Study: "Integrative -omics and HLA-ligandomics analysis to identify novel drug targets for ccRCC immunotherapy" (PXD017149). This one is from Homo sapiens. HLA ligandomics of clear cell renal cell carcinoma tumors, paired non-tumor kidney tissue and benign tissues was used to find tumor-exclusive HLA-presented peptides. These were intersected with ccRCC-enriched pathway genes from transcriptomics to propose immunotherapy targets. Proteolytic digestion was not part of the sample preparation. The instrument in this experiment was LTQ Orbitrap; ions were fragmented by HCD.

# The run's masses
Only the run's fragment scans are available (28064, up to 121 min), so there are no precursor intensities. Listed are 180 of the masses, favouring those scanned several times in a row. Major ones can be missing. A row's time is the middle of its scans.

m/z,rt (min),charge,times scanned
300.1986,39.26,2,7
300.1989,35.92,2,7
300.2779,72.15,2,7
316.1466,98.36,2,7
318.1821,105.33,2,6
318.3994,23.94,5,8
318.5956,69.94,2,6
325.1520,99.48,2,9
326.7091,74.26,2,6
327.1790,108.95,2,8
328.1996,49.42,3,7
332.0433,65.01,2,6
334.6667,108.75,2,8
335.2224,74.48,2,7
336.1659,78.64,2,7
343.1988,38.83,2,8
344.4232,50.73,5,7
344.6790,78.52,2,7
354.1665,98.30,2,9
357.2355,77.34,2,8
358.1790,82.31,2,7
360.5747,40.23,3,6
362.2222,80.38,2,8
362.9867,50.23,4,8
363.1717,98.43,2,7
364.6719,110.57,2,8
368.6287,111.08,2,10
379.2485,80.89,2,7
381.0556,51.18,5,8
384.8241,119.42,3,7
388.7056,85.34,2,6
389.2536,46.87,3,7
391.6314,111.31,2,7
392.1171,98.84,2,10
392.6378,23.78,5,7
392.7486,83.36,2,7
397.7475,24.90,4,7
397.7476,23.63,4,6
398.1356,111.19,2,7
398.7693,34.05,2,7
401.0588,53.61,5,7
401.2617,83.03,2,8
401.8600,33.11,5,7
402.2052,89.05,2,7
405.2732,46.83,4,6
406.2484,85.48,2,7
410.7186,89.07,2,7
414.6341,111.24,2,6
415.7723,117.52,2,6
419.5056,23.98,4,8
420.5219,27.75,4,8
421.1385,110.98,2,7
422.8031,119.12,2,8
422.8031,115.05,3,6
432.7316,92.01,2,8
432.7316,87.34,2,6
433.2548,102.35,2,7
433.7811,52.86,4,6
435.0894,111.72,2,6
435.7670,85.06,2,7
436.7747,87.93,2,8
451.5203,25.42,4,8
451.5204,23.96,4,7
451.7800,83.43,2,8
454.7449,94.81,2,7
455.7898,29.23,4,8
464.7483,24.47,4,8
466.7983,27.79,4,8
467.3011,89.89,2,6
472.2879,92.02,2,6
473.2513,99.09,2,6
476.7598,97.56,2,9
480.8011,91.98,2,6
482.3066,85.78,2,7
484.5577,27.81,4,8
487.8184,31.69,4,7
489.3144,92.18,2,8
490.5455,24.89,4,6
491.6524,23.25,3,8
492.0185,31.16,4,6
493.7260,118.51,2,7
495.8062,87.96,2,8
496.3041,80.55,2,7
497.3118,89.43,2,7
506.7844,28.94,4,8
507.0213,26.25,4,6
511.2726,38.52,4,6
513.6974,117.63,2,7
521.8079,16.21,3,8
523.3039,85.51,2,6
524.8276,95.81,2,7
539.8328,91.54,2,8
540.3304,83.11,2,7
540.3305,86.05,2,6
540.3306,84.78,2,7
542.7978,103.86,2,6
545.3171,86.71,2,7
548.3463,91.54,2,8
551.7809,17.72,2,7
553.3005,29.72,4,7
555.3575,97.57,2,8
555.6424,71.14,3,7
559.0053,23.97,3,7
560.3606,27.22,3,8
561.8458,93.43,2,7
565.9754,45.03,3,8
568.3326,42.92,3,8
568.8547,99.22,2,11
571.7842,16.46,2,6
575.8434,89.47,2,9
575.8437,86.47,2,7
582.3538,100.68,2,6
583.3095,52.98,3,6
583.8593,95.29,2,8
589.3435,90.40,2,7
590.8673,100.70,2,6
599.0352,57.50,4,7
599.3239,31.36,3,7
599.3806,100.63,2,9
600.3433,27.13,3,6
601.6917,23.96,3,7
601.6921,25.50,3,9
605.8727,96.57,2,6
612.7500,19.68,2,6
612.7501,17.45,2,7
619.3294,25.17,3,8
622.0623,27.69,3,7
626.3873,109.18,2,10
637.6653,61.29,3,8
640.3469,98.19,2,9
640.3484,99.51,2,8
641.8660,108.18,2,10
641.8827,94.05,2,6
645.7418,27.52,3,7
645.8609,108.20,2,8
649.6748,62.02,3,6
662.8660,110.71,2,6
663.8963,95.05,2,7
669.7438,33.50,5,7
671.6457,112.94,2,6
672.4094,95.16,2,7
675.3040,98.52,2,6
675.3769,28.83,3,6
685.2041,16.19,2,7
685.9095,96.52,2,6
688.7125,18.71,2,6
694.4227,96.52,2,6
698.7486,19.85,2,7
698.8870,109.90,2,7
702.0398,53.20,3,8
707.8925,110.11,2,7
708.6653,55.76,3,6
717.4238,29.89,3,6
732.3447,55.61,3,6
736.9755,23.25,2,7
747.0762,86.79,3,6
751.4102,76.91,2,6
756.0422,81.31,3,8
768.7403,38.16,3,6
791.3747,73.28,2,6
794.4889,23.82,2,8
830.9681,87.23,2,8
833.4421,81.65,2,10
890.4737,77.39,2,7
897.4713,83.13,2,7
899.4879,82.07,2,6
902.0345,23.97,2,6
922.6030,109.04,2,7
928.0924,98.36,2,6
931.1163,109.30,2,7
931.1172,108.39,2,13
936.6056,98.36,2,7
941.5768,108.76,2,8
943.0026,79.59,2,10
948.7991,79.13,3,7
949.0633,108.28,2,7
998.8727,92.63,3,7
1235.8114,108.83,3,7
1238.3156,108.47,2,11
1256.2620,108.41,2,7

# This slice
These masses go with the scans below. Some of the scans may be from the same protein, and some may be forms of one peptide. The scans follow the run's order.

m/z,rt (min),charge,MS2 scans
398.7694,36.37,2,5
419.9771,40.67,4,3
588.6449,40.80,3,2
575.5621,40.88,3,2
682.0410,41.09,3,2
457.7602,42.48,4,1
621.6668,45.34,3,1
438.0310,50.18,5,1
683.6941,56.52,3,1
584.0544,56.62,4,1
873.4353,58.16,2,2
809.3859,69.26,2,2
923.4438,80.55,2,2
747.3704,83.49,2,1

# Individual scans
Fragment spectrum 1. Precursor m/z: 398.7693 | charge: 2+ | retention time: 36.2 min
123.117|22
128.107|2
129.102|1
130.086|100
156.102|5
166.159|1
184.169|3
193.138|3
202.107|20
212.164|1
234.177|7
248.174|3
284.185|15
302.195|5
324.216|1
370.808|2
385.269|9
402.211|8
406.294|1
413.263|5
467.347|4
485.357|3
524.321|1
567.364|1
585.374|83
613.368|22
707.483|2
Proposed peptides: no confident match

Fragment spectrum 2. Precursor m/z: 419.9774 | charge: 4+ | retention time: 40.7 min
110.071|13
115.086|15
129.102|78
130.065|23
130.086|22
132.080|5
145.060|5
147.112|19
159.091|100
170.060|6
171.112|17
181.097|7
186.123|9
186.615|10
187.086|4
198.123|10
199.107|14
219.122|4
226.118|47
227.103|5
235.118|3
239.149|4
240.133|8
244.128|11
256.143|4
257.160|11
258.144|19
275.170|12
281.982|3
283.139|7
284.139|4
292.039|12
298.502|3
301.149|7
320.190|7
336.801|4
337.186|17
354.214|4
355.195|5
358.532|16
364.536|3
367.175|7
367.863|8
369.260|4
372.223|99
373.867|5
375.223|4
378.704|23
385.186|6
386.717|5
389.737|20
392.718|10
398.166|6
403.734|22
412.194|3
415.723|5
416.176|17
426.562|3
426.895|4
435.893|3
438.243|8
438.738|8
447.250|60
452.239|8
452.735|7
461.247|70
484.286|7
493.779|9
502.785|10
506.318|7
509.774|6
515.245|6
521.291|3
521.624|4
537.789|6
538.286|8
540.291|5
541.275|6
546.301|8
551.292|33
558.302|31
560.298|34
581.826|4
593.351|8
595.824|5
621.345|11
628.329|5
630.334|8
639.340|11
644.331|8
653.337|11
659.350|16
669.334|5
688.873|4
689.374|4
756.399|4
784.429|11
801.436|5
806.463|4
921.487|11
Proposed peptides:
  DGKDVLRHPTWPQK [99%]
Fragment matches: imm(H) 110.071 | y1-H2O+ 129.102 | y1-NH3+ 130.086 | a2+ 145.060 | y1+ 147.112 | imm(W) 159.091 | int(PT-CO) 171.112 | int(PT-H2O) 181.097 | int(GK) 186.123 | y3++ 186.615 | int(PQ-CO) 198.123 | int(PT) 199.107 | int(PQ) 226.118 | int(HP) 235.118 | int(KD) 244.128 | int(WP-CO) 256.143 | y2-H2O+ 257.160 | y2-NH3+ 258.144 | y2+ 275.170 | b3-H2O+ 283.139 | int(WP) 284.139 | b3+ 301.149 | y3-H2O+ 354.214 | y3-NH3+ 355.195 | int(PTW-H2O) 367.175 | int(VLR) 369.260 | y3+ 372.223 | b10+++ 373.867 | y6++ 378.704 | int(PTW) 385.186 | b7++ 392.718 | b4-H2O+ 398.166 | int(WPQ) 412.194 | p-NH3++++ 415.723 | b4+ 416.176 | b11+++ 435.893 | b8-H2O++ 452.239 | b8-NH3++ 452.735 | b8++ 461.247 | int(DVLR) 484.286 | int(VLRH) 506.318 | b9++ 509.774 | b5+ 515.245 | y13+++ 521.291 | y13+++ isotope 521.624 | y4-H2O+ 540.291 | y4-NH3+ 541.275 | b10-H2O++ 551.292 | y4+ 558.302 | b10++ 560.298 | y9++ 581.826 | b6+ 628.329 | b11-H2O++ 644.331 | b11++ 653.337 | y5+ 659.350 | y11++ 688.873 | y11++ isotope 689.374 | y6+ 756.399 | b7+ 784.429 | b8+ 921.487

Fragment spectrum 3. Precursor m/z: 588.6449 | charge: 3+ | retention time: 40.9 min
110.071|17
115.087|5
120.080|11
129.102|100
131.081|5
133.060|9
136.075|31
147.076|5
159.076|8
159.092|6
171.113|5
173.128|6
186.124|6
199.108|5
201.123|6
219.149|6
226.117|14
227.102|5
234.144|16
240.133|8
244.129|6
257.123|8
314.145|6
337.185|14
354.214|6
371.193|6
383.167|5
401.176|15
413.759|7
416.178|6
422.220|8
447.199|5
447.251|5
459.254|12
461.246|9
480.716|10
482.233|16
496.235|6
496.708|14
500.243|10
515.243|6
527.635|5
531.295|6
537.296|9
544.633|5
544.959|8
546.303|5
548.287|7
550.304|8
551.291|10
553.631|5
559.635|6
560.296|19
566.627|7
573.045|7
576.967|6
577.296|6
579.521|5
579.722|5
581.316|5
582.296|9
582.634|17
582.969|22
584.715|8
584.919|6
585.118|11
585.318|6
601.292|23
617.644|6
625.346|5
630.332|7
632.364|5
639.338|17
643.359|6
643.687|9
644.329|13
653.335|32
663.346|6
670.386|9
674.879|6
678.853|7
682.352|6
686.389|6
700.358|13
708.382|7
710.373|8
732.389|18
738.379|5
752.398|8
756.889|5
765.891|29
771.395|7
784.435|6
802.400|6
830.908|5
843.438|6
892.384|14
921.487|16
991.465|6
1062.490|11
Compared with scan 2, this peptide measures about 87.03 Da heavier. Shared peaks include scan 2's b4+, b5+, b7+, b8+, b8++, b10++ and b11++. Moved by the same mass, divided by the ion's charge: scan 2's y1+ to 234.144 (y2+ here), y3+ to 459.254 (y4+ here), y6+ to 843.438 (y7+ here), y6++ to 422.220 (y7++ here), y9++ to 625.346 (y10++ here).
Proposed peptides:
  DGKDVLRHPTWPQKS [99%]
Fragment matches: imm(H) 110.071 | imm(W) 159.092 | y2+ 234.144 | int(PQK) 354.214 | b4+ 416.178 | y7++ 422.220 | y4+ 459.254 | b8++ 461.246 | y8-NH3++ 482.233 | b5+ 515.243 | y13+++ 531.295 | b10-H2O++ 551.291 | b10++ 560.296 | p-H2O+++ 582.634 | p-NH3+++ 582.969 | y10++ 625.346 | b11-H2O++ 644.329 | b11++ 653.335 | y11++ 674.879 | y12++ 732.389 | b13-H2O++ 756.889 | b13++ 765.891 | b7+ 784.435 | y7+ 843.438 | b8+ 921.487
Likely also present: TGENYRGNVAVTVSGHT (3+, m/z 587.96): b2+ 159.076 | y2+ 257.123 | y3+ 314.145 | y4+ 401.176 | y5+ 500.243 | y6+ 601.292 | y7+ 700.358 | y8+ 771.395 | b8+ 892.384 | b10+ 1062.490

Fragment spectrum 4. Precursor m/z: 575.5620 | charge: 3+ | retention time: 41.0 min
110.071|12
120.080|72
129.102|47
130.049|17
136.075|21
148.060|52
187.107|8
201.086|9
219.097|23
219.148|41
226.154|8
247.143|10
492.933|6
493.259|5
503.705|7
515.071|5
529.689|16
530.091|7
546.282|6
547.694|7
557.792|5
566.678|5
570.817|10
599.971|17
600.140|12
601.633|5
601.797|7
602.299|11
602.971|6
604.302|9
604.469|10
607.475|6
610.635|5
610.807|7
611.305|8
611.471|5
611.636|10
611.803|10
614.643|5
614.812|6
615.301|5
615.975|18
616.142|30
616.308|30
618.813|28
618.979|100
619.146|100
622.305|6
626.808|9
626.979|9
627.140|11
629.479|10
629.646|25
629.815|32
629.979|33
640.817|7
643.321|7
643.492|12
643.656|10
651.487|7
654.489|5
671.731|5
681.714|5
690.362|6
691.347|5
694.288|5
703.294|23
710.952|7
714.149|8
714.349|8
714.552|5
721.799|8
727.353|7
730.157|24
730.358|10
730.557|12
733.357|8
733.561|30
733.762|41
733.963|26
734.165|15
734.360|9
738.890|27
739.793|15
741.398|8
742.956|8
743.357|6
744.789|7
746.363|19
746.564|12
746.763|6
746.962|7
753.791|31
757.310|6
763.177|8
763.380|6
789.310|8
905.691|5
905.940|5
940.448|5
Proposed peptides: unidentified

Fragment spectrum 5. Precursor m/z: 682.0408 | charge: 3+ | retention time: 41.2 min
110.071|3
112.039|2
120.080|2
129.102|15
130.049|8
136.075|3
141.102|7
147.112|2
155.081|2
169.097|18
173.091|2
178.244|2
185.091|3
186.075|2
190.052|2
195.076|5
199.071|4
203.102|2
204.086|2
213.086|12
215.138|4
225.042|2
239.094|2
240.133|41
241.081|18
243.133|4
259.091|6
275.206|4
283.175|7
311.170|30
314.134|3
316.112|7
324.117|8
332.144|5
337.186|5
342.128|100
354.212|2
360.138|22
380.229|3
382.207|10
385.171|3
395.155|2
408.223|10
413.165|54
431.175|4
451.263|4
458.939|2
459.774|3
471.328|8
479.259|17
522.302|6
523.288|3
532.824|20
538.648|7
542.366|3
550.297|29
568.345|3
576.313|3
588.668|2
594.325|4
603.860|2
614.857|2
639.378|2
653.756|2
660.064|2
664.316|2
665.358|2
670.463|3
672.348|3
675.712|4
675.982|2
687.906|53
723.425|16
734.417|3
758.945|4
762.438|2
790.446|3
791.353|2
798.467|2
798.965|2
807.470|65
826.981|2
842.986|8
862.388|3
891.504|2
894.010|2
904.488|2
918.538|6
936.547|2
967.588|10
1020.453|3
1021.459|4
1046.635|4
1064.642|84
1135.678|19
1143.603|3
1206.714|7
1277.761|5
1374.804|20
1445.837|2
Proposed peptides:
  (ac)-SETAPAAPAAAPPAEKAPVKK [99%]
Fragment matches: y1-H2O+ 129.102 | b1+ 130.049 | int(AP-CO) 141.102 | y1+ 147.112 | int(TA-H2O) 155.081 | int(AP) 169.097 | int(TA) 173.091 | int(APA) 240.133 | b2-H2O+ 241.081 | b2+ 259.091 | y2+ 275.206 | int(APAA) 311.170 | a3+ 332.144 | int(PAAP) 337.186 | b3-H2O+ 342.128 | b3+ 360.138 | int(PAAPA) 408.223 | b4-H2O+ 413.165 | b4+ 431.175 | y4+ 471.328 | int(PAAPAA) 479.259 | int(PPAEK) 523.288 | y10++ 532.824 | y5+ 542.366 | y11++ 568.345 | int(PPAEKA) 594.325 | y12++ 603.860 | y13++ 639.378 | y6+ 670.463 | y14++ 687.906 | y15++ 723.425 | y16++ 758.945 | y17-H2O++ 798.467 | y17-H2O++ isotope 798.965 | y17++ 807.470 | y18++ 842.986 | y9+ 967.588 | y10-H2O+ 1046.635 | y10+ 1064.642 | y11+ 1135.678 | y12+ 1206.714 | y13+ 1277.761 | y14+ 1374.804 | y15+ 1445.837

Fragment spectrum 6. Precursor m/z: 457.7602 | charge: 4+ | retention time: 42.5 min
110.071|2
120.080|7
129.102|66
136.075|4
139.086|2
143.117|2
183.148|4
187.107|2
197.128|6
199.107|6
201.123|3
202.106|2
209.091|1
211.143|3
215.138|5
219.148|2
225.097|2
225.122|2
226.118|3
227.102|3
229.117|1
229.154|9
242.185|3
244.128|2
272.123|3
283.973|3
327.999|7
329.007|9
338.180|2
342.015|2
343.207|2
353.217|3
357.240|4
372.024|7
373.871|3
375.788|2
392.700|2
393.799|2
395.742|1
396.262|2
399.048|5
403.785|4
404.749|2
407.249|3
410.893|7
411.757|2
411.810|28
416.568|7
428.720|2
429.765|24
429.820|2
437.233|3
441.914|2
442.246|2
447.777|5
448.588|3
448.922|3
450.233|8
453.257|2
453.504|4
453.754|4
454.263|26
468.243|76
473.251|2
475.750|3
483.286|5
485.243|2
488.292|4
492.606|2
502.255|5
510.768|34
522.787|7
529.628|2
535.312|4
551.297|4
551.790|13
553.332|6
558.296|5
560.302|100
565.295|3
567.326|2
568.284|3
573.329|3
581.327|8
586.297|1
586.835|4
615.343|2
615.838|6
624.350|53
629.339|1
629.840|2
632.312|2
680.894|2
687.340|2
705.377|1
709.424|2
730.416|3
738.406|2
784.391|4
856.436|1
Proposed peptides:
  (pyro)-QLKDIKVFNRDRQKG [99%]
Fragment matches: imm(F) 120.080 | y2-NH3+ 187.107 | a2+ 197.128 | int(DI-CO) 201.123 | b2+ 225.122 | int(DI) 229.117 | int(LK) 242.185 | int(KD) 244.128 | b3+ 353.217 | y9+++ 373.871 | b7-H2O++ 395.742 | b7++ 404.749 | y10+++ 416.568 | y7-NH3++ 428.720 | y7++ 437.233 | b4-H2O+ 450.233 | p-H2O++++ 453.257 | p-NH3++++ 453.504 | p-NH3++++ isotope 453.754 | y11+++ 454.263 | b4+ 468.243 | y4+ 488.292 | y12+++ 492.606 | y8-NH3++ 502.255 | y8++ 510.768 | y9-H2O++ 551.297 | y9-NH3++ 551.790 | a5+ 553.332 | y9++ 560.302 | b5+ 581.327 | y5-NH3+ 586.297 | y10-H2O++ 615.343 | y10-NH3++ 615.838 | y10++ 624.350 | y11++ 680.894 | b6+ 709.424 | y12++ 738.406 | y7-NH3+ 856.436

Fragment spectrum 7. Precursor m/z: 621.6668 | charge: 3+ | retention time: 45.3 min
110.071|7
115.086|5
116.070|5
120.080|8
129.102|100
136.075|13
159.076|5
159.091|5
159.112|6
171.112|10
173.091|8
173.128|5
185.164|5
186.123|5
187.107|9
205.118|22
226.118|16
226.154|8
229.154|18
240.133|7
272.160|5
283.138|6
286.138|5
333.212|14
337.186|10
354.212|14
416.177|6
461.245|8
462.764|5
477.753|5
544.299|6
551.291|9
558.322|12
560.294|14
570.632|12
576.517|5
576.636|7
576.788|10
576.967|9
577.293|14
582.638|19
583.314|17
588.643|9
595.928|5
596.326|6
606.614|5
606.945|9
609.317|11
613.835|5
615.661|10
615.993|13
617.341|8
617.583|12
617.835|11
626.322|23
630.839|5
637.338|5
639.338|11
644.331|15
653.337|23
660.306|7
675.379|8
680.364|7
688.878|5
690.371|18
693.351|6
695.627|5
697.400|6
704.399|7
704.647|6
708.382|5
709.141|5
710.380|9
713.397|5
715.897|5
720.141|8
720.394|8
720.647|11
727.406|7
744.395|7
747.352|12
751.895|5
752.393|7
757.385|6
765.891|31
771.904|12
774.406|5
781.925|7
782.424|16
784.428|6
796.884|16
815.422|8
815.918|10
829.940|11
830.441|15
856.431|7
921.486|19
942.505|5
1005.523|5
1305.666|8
Relative to scan 3, this peptide measures about 99.07 Da heavier. The peaks in common include that scan's b4+, b7+, b8+, b8++, b10++, b11++ and b13++. Moved by the same mass, divided by the ion's charge: that scan's y2+ to 333.212 (y3+ here), y4+ to 558.322 (y5+ here), y7+ to 942.505 (y8+ here), y12++ to 781.925 (y13++ here).
Proposed peptides:
  DGKDVLRHPTWPQKSV [99%]
Fragment matches: imm(H) 110.071 | imm(W) 159.091 | y2-H2O+ 187.107 | y2+ 205.118 | b3-H2O+ 283.138 | y3+ 333.212 | int(PQK) 354.212 | b4+ 416.177 | b8++ 461.245 | b10-H2O++ 551.291 | y5+ 558.322 | b10++ 560.294 | p-H2O+++ 615.661 | p-NH3+++ 615.993 | b11-H2O++ 644.331 | b11++ 653.337 | b12-NH3++ 693.351 | y12-NH3++ 715.897 | y6+ 744.395 | b13-NH3++ 757.385 | b13++ 765.891 | y13++ 781.925 | b7+ 784.428 | b14++ 829.940 | b14++ isotope 830.441 | b8+ 921.486 | y8+ 942.505 | b11+ 1305.666

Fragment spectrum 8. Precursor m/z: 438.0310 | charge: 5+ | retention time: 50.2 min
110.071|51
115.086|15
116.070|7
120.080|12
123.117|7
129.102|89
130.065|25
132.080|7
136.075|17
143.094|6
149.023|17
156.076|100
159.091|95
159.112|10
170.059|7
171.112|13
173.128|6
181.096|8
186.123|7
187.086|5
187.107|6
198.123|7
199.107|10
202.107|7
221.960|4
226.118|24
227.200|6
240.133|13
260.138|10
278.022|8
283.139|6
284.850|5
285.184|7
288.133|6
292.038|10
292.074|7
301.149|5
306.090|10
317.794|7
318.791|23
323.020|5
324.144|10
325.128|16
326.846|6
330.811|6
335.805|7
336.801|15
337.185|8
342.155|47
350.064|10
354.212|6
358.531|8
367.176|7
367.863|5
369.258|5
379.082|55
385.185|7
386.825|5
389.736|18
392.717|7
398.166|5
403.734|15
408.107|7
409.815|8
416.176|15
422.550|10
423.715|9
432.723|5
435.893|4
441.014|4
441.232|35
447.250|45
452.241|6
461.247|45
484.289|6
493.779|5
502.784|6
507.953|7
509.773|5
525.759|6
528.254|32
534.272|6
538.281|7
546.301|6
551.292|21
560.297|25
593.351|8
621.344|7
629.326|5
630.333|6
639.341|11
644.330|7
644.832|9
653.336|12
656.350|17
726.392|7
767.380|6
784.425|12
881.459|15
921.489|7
Against scan 7, this peptide measures about 323.14 Da heavier. Recurring here: that scan's b4+, b7+, b8+, b8++, b10++ and b11++. Moved by the same mass: that scan's y2+ to 528.254 (y4+ here), y3+ to 656.350 (y5+ here), y5+ to 881.459 (y7+ here).
Proposed peptides:
  DGKDVLRHPTWPQKSVWH [99%]
Fragment matches: imm(H) 110.071 | y1+ 156.076 | imm(W) 159.091 | int(SV-CO) 159.112 | int(PT-CO) 171.112 | int(PT-H2O) 181.096 | int(GK) 186.123 | int(SV) 187.107 | int(PQ-CO) 198.123 | int(PT) 199.107 | int(PQ) 226.118 | int(TW-CO) 260.138 | b3-H2O+ 283.139 | int(TW) 288.133 | b3+ 301.149 | y2-H2O+ 324.144 | y2+ 342.155 | int(PQK) 354.212 | int(PTW-H2O) 367.176 | int(VLR) 369.258 | int(PTW) 385.185 | b7++ 392.717 | b4-H2O+ 398.166 | b4+ 416.176 | y10+++ 422.550 | y7-NH3++ 432.723 | b11+++ 435.893 | b8-H2O++ 452.241 | b8++ 461.247 | int(DVLR) 484.289 | b9++ 509.773 | y8-NH3++ 525.759 | y4+ 528.254 | y8++ 534.272 | b10-H2O++ 551.292 | b10++ 560.297 | y15+++ 629.326 | b11-H2O++ 644.330 | b11-H2O++ isotope 644.832 | b11++ 653.336 | y5+ 656.350 | int(PQKSVW) 726.392 | y6-NH3+ 767.380 | b7+ 784.425 | y7+ 881.459 | b8+ 921.489

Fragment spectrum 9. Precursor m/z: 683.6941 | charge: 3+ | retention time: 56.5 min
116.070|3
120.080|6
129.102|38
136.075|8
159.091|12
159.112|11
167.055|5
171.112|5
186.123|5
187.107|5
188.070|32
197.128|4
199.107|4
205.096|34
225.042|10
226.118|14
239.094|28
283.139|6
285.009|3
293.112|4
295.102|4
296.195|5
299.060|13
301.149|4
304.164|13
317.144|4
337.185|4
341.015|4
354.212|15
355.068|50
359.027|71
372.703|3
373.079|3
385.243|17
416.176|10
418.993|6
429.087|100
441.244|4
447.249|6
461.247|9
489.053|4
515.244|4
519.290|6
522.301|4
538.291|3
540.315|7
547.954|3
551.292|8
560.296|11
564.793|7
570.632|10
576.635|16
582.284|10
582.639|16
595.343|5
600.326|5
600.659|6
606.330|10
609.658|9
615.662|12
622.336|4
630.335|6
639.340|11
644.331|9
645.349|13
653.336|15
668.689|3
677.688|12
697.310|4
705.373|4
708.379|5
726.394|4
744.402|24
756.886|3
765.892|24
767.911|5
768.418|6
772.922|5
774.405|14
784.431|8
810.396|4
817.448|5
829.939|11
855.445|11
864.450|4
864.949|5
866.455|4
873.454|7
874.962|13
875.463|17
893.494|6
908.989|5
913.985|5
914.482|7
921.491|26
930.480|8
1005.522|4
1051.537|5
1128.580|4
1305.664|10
Compared with scan 8, the neutral mass is about 137.06 Da lighter. Shared peaks include scan 8's b3+, b4+, b7+, b8+, b8++, b10++ and b11++. Shifted by that mass: that scan's y2+ to 205.096 (y1+ here), y5+ to 519.290 (y4+ here), y7+ to 744.402 (y6+ here).
Proposed peptides:
  DGKDVLRHPTWPQKSVW [99%]
Fragment matches: imm(W) 159.091 | y1+ 205.096 | b3-H2O+ 283.139 | b3+ 301.149 | y2+ 304.164 | int(PQK) 354.212 | y6++ 372.703 | b4+ 416.176 | int(PQKS) 441.244 | b8++ 461.247 | b5+ 515.244 | y4+ 519.290 | int(PQKSV) 540.315 | b10-H2O++ 551.292 | b10++ 560.296 | y9++ 564.793 | b11-H2O++ 644.331 | y16+++ 645.349 | b11++ 653.336 | p-H2O+++ 677.688 | y6-H2O+ 726.394 | y6+ 744.402 | b13-H2O++ 756.886 | b13++ 765.892 | y12++ 767.911 | y12++ isotope 768.418 | b7+ 784.431 | y13++ 817.448 | b14++ 829.939 | b15-H2O++ 864.450 | b15-NH3++ 864.949 | y14-NH3++ 866.455 | b15++ 873.454 | y14++ 874.962 | y14++ isotope 875.463 | a8+ 893.494 | b16-H2O++ 913.985 | b16-NH3++ 914.482 | b8+ 921.491 | y7+ 930.480 | y9+ 1128.580 | b11+ 1305.664

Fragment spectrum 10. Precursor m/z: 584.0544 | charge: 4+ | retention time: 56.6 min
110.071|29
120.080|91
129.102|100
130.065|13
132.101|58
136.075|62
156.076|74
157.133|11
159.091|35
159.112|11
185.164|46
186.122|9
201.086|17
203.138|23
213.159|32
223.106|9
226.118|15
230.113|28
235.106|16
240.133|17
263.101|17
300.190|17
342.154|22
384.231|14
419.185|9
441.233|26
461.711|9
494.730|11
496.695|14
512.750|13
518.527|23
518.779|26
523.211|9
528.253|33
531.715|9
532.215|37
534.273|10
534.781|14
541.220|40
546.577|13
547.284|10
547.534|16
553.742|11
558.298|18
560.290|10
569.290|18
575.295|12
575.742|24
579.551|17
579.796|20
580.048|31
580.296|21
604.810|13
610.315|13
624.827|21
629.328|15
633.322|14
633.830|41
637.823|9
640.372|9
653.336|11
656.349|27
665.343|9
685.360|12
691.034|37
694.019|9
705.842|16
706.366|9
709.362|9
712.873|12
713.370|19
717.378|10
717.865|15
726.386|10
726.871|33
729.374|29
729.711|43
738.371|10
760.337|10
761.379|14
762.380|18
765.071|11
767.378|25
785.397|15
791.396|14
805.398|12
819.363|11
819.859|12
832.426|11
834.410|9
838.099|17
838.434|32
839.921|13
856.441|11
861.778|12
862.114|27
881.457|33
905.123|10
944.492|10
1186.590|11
Against scan 8, the neutral mass is about 147.07 Da heavier. The peaks in common include scan 8's y1+, y2+, y4+, y5+, y7+, y8++ and y15+++. Moved by the same mass, divided by the ion's charge: scan 8's b8++ to 534.781 (b9++ here), b10++ to 633.830 (b11++ here), b11++ to 726.871 (b12++ here).
Proposed peptides:
  FDGKDVLRHPTWPQKSVWH [99%]
Fragment matches: imm(H) 110.071 | imm(F) 120.080 | y1+ 156.076 | imm(W) 159.091 | a2+ 235.106 | b2+ 263.101 | y2+ 342.154 | y17++++ 518.527 | y17++++ isotope 518.779 | y4+ 528.253 | y8++ 534.273 | b9++ 534.781 | y18++++ 547.284 | y18++++ isotope 547.534 | p-H2O++++ 579.551 | p-NH3++++ 579.796 | p-NH3++++ isotope 580.048 | p-NH3++++ 2nd isotope 580.296 | b11-H2O++ 624.827 | y15+++ 629.328 | y10++ 633.322 | b11++ 633.830 | y5+ 656.349 | y17+++ 691.034 | b12-H2O++ 717.865 | int(PQKSVW) 726.386 | b12++ 726.871 | y18+++ 729.374 | y18+++ isotope 729.711 | y6-NH3+ 767.378 | y7+ 881.457

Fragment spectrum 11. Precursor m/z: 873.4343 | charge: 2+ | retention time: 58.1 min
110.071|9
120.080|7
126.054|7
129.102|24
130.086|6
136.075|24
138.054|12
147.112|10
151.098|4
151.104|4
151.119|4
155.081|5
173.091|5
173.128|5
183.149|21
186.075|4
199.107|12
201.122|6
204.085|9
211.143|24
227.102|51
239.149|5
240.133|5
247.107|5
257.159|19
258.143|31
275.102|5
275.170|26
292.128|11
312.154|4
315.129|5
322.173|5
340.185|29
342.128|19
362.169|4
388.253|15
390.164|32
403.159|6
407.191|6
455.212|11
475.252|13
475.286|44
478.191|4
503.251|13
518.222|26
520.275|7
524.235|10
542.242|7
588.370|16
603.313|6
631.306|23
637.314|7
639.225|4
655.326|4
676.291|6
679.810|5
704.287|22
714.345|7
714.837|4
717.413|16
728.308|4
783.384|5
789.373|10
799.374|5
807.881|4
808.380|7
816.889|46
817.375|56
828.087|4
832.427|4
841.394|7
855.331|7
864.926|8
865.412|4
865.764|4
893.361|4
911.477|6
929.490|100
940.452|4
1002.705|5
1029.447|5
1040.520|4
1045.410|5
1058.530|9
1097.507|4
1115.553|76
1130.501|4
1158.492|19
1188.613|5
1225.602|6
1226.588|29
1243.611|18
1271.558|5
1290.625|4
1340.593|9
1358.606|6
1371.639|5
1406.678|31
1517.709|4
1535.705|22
Proposed peptides:
  LPEYQGEPDEISIQK [99%]
Fragment matches: y1-H2O+ 129.102 | y1-NH3+ 130.086 | imm(Y) 136.075 | y1+ 147.112 | int(IS-CO) 173.128 | a2+ 183.149 | int(PE-CO) 199.107 | int(IS) 201.122 | b2+ 211.143 | int(PE) 227.102 | y2-H2O+ 257.159 | y2-NH3+ 258.143 | y2+ 275.170 | int(YQ) 292.128 | int(QGE) 315.129 | b3-H2O+ 322.173 | b3+ 340.185 | int(EPD) 342.128 | y3+ 388.253 | int(PEY) 390.164 | int(PDEI) 455.212 | a4+ 475.252 | y4+ 475.286 | int(EYQG) 478.191 | b4+ 503.251 | int(PEYQ) 518.222 | int(PDEIS) 542.242 | y5+ 588.370 | a5+ 603.313 | b5+ 631.306 | int(PDEISI) 655.326 | int(PEYQGE) 704.287 | y6+ 717.413 | a7+ 789.373 | y14-H2O++ 807.881 | y14-NH3++ 808.380 | y14++ 816.889 | b7+ 817.375 | y8-H2O+ 911.477 | y8+ 929.490 | b9+ 1029.447 | y9-H2O+ 1040.520 | y9+ 1058.530 | y10+ 1115.553 | a10+ 1130.501 | b10+ 1158.492 | y11-H2O+ 1225.602 | y11-NH3+ 1226.588 | y11+ 1243.611 | b12-H2O+ 1340.593 | b12+ 1358.606 | y12+ 1406.678 | y13-H2O+ 1517.709 | y13+ 1535.705

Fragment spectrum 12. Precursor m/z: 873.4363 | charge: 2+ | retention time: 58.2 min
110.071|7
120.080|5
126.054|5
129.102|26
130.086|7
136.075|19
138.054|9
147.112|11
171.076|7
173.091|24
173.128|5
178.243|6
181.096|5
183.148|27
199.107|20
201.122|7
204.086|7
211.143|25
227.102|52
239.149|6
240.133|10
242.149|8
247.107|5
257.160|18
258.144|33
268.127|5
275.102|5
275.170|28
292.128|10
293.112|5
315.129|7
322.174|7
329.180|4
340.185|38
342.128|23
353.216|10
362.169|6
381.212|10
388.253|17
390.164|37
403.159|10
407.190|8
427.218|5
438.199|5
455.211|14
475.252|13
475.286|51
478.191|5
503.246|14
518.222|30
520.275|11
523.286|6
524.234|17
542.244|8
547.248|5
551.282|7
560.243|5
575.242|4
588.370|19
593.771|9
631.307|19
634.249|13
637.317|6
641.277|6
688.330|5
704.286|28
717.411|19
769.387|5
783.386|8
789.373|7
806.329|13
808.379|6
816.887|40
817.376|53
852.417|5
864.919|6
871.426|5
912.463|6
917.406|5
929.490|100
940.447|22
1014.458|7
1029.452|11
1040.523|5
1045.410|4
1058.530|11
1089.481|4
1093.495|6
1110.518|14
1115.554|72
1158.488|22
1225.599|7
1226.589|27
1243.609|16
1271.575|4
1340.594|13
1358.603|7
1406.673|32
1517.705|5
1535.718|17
Same precursor as scan 11 and at about the same time. Recurring here: that scan's y6+, y8+, y9+, y10+, y11+, y12+, y13+ and y14++.
Proposed peptides:
  LPEYQGEPDEISIQK [99%]
Fragment matches: y1-H2O+ 129.102 | y1-NH3+ 130.086 | imm(Y) 136.075 | y1+ 147.112 | int(IS-CO) 173.128 | a2+ 183.148 | int(PE-CO) 199.107 | int(IS) 201.122 | b2+ 211.143 | int(PE) 227.102 | int(IQ) 242.149 | y2-H2O+ 257.160 | y2-NH3+ 258.144 | int(EY-H2O) 275.102 | y2+ 275.170 | int(YQ) 292.128 | int(EY) 293.112 | int(QGE) 315.129 | b3-H2O+ 322.174 | int(SIQ) 329.180 | b3+ 340.185 | int(EPD) 342.128 | y3+ 388.253 | int(PEY) 390.164 | int(PDEI) 455.211 | a4+ 475.252 | y4+ 475.286 | int(EYQG) 478.191 | b4+ 503.246 | int(PEYQ) 518.222 | int(PDEIS) 542.244 | int(PEYQG) 575.242 | y5+ 588.370 | b5+ 631.307 | b6+ 688.330 | int(PEYQGE) 704.286 | y6+ 717.411 | a7+ 789.373 | y14-NH3++ 808.379 | y14++ 816.887 | b7+ 817.376 | p-NH3++ 864.919 | y8-NH3+ 912.463 | y8+ 929.490 | b9+ 1029.452 | y9-H2O+ 1040.523 | y9+ 1058.530 | y10+ 1115.554 | b10+ 1158.488 | y11-H2O+ 1225.599 | y11-NH3+ 1226.589 | y11+ 1243.609 | b11+ 1271.575 | b12-H2O+ 1340.594 | b12+ 1358.603 | y12+ 1406.673 | y13-H2O+ 1517.705 | y13+ 1535.718

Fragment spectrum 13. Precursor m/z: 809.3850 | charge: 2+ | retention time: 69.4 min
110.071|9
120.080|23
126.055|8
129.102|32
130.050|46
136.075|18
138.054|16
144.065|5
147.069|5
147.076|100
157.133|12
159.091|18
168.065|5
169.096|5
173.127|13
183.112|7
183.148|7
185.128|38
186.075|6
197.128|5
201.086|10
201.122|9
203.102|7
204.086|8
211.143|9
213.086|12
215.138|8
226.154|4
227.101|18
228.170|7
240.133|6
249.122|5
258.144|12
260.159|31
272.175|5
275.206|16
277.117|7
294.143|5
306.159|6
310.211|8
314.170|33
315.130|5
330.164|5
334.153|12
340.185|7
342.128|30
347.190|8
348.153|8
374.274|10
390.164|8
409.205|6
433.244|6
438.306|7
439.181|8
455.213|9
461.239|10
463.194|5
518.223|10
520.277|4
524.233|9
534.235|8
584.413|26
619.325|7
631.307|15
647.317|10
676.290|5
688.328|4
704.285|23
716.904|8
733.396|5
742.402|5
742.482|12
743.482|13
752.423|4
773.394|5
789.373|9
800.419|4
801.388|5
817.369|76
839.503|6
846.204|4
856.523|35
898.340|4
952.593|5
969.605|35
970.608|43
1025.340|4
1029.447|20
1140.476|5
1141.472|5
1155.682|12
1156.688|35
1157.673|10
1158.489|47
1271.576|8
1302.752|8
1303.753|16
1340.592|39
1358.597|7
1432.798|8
Relative to scan 11, this peptide measures about 128.10 Da lighter. Recurring here: scan 11's b2+, b3+, b5+, b7+, b9+, b10+ and b12+. Shifted by that mass: scan 11's y2+ to 147.076 (y1+ here), y3+ to 260.159 (y2+ here), y4+ to 347.190 (y3+ here), y8+ to 801.388 (y7+ here).
Proposed peptides:
  LPEYQGEPDEISIQ [99%]
Fragment matches: y1-NH3+ 130.050 | imm(Y) 136.075 | y1+ 147.076 | a2+ 183.148 | b2+ 211.143 | y2+ 260.159 | int(QGE) 315.130 | y3-NH3+ 330.164 | b3+ 340.185 | int(EPD) 342.128 | y3+ 347.190 | int(PEY) 390.164 | int(PDEI) 455.213 | int(PEYQ) 518.223 | b5+ 631.307 | b6+ 688.328 | int(PEYQGE) 704.285 | a7+ 789.373 | y7+ 801.388 | b7+ 817.369 | b9+ 1029.447 | b10-H2O+ 1140.476 | b10-NH3+ 1141.472 | b10+ 1158.489 | b11+ 1271.576 | b12-H2O+ 1340.592 | b12+ 1358.597
Likely also present: IAEFWINGTPLVKK (2+, m/z 808.47): b2+ 185.128 | y2+ 275.206 | b3+ 314.170 | y3+ 374.274 | b4+ 461.239 | y5+ 584.413 | b5+ 647.317 | y7+ 742.482 | y8+ 856.523 | y9+ 969.605 | y10+ 1155.682 | y11+ 1302.752

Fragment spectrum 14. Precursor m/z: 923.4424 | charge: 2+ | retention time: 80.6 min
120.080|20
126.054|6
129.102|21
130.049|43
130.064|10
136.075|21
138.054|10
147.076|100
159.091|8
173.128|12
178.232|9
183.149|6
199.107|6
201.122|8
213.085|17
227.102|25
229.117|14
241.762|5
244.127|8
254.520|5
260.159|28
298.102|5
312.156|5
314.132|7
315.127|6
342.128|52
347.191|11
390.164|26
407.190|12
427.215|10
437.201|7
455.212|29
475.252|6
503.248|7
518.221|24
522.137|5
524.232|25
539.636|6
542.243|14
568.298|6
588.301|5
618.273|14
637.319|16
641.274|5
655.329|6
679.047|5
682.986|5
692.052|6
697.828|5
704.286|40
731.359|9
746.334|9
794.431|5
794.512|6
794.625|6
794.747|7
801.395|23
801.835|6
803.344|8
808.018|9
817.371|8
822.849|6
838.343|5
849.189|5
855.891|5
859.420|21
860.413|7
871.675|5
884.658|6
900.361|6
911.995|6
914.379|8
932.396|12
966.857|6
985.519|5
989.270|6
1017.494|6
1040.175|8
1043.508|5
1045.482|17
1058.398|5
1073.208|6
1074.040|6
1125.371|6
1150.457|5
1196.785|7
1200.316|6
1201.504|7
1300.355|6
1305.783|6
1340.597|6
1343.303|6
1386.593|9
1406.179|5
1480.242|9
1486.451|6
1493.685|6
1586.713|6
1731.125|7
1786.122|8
Relative to scan 13, this peptide measures about 228.11 Da heavier. The peaks in common include scan 13's y1+, y2+, y3+ and y7+. Moved by the same mass: scan 13's b3+ to 568.298 (b5+ here), b5+ to 859.420 (b7+ here), b7+ to 1045.482 (b9+ here), b10+ to 1386.593 (b12+ here), b12+ to 1586.713 (b14+ here).
Proposed peptides:
  IDLPEYQGEPDEISIQ [99%]
Fragment matches: y1-NH3+ 130.049 | imm(Y) 136.075 | y1+ 147.076 | a2+ 201.122 | b2+ 229.117 | y2+ 260.159 | int(QGE) 315.127 | int(EPD) 342.128 | y3+ 347.191 | int(PEY) 390.164 | int(DLPE) 455.212 | int(LPEY) 503.248 | int(PEYQ) 518.221 | int(PDEIS) 542.243 | b5+ 568.298 | int(PDEISI) 655.329 | int(PEYQGE) 704.286 | b6+ 731.359 | y7+ 801.395 | b7+ 859.420 | b9+ 1045.482 | b12+ 1386.593 | b14+ 1586.713

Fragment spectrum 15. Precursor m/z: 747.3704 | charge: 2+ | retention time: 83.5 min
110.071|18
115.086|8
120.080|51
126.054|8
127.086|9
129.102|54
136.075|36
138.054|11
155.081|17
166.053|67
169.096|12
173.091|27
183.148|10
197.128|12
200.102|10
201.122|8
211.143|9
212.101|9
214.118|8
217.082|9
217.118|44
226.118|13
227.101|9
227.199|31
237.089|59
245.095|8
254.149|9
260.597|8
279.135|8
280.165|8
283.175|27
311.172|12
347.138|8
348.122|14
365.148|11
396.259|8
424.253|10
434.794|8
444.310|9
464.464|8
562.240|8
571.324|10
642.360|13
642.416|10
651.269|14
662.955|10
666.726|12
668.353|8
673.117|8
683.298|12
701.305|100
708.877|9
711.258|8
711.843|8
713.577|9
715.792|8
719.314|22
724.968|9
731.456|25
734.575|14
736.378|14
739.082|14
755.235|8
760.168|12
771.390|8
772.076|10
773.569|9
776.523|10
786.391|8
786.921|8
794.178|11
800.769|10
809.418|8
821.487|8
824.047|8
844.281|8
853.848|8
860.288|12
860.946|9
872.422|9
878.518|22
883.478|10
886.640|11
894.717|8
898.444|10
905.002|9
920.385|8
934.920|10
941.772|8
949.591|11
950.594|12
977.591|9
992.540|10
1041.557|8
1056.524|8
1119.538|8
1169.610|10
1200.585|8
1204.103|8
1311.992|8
Proposed peptides:
  GPGVLFAITDSAQAM(ox) [99%]
Fragment matches: imm(F) 120.080 | a2+ 127.086 | b2+ 155.081 | y1+ 166.053 | y2-CH4SO+ 173.091 | b3+ 212.101 | y2+ 237.089 | a4+ 283.175 | b4+ 311.172 | y3-H2O+ 347.138 | y3-NH3+ 348.122 | y3+ 365.148 | a5+ 396.259 | b5+ 424.253 | b6+ 571.324 | b7+ 642.360

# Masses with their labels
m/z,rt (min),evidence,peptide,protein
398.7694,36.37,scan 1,unknown,-
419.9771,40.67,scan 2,DGKDVLRHPTWPQK,COL18A1
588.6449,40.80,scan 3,DGKDVLRHPTWPQKS,COL18A1
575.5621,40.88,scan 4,unknown,-
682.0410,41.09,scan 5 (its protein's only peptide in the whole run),(ac)-SETAPAAPAAAPPAEKAPVKK,H1-2 (rests on one peptide)
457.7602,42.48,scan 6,(pyro)-QLKDIKVFNRDRQKG,LRP1
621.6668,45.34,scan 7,DGKDVLRHPTWPQKSV,COL18A1
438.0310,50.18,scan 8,DGKDVLRHPTWPQKSVWH,COL18A1
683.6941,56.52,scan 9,DGKDVLRHPTWPQKSVW,COL18A1
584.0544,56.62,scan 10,FDGKDVLRHPTWPQKSVWH,COL18A1
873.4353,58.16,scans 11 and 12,LPEYQGEPDEISIQK,ITPA
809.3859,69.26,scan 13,LPEYQGEPDEISIQ,ITPA
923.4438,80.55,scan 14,IDLPEYQGEPDEISIQ,ITPA
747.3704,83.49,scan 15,GPGVLFAITDSAQAM(ox),COL18A1

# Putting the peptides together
- Scans 2, 3, 7, 8, 9, 10 and 15: 7 peptides of Collagen alpha-1(XVIII) chain (COL18A1, P39060). These scans cover residues 519-533 and 1674-1692 of its 1754 residues.
- Scans 11, 12, 13 and 14: 3 peptides of Inosine triphosphate pyrophosphatase (ITPA, Q9BY32). These scans cover residues 40-56 of its 194 residues.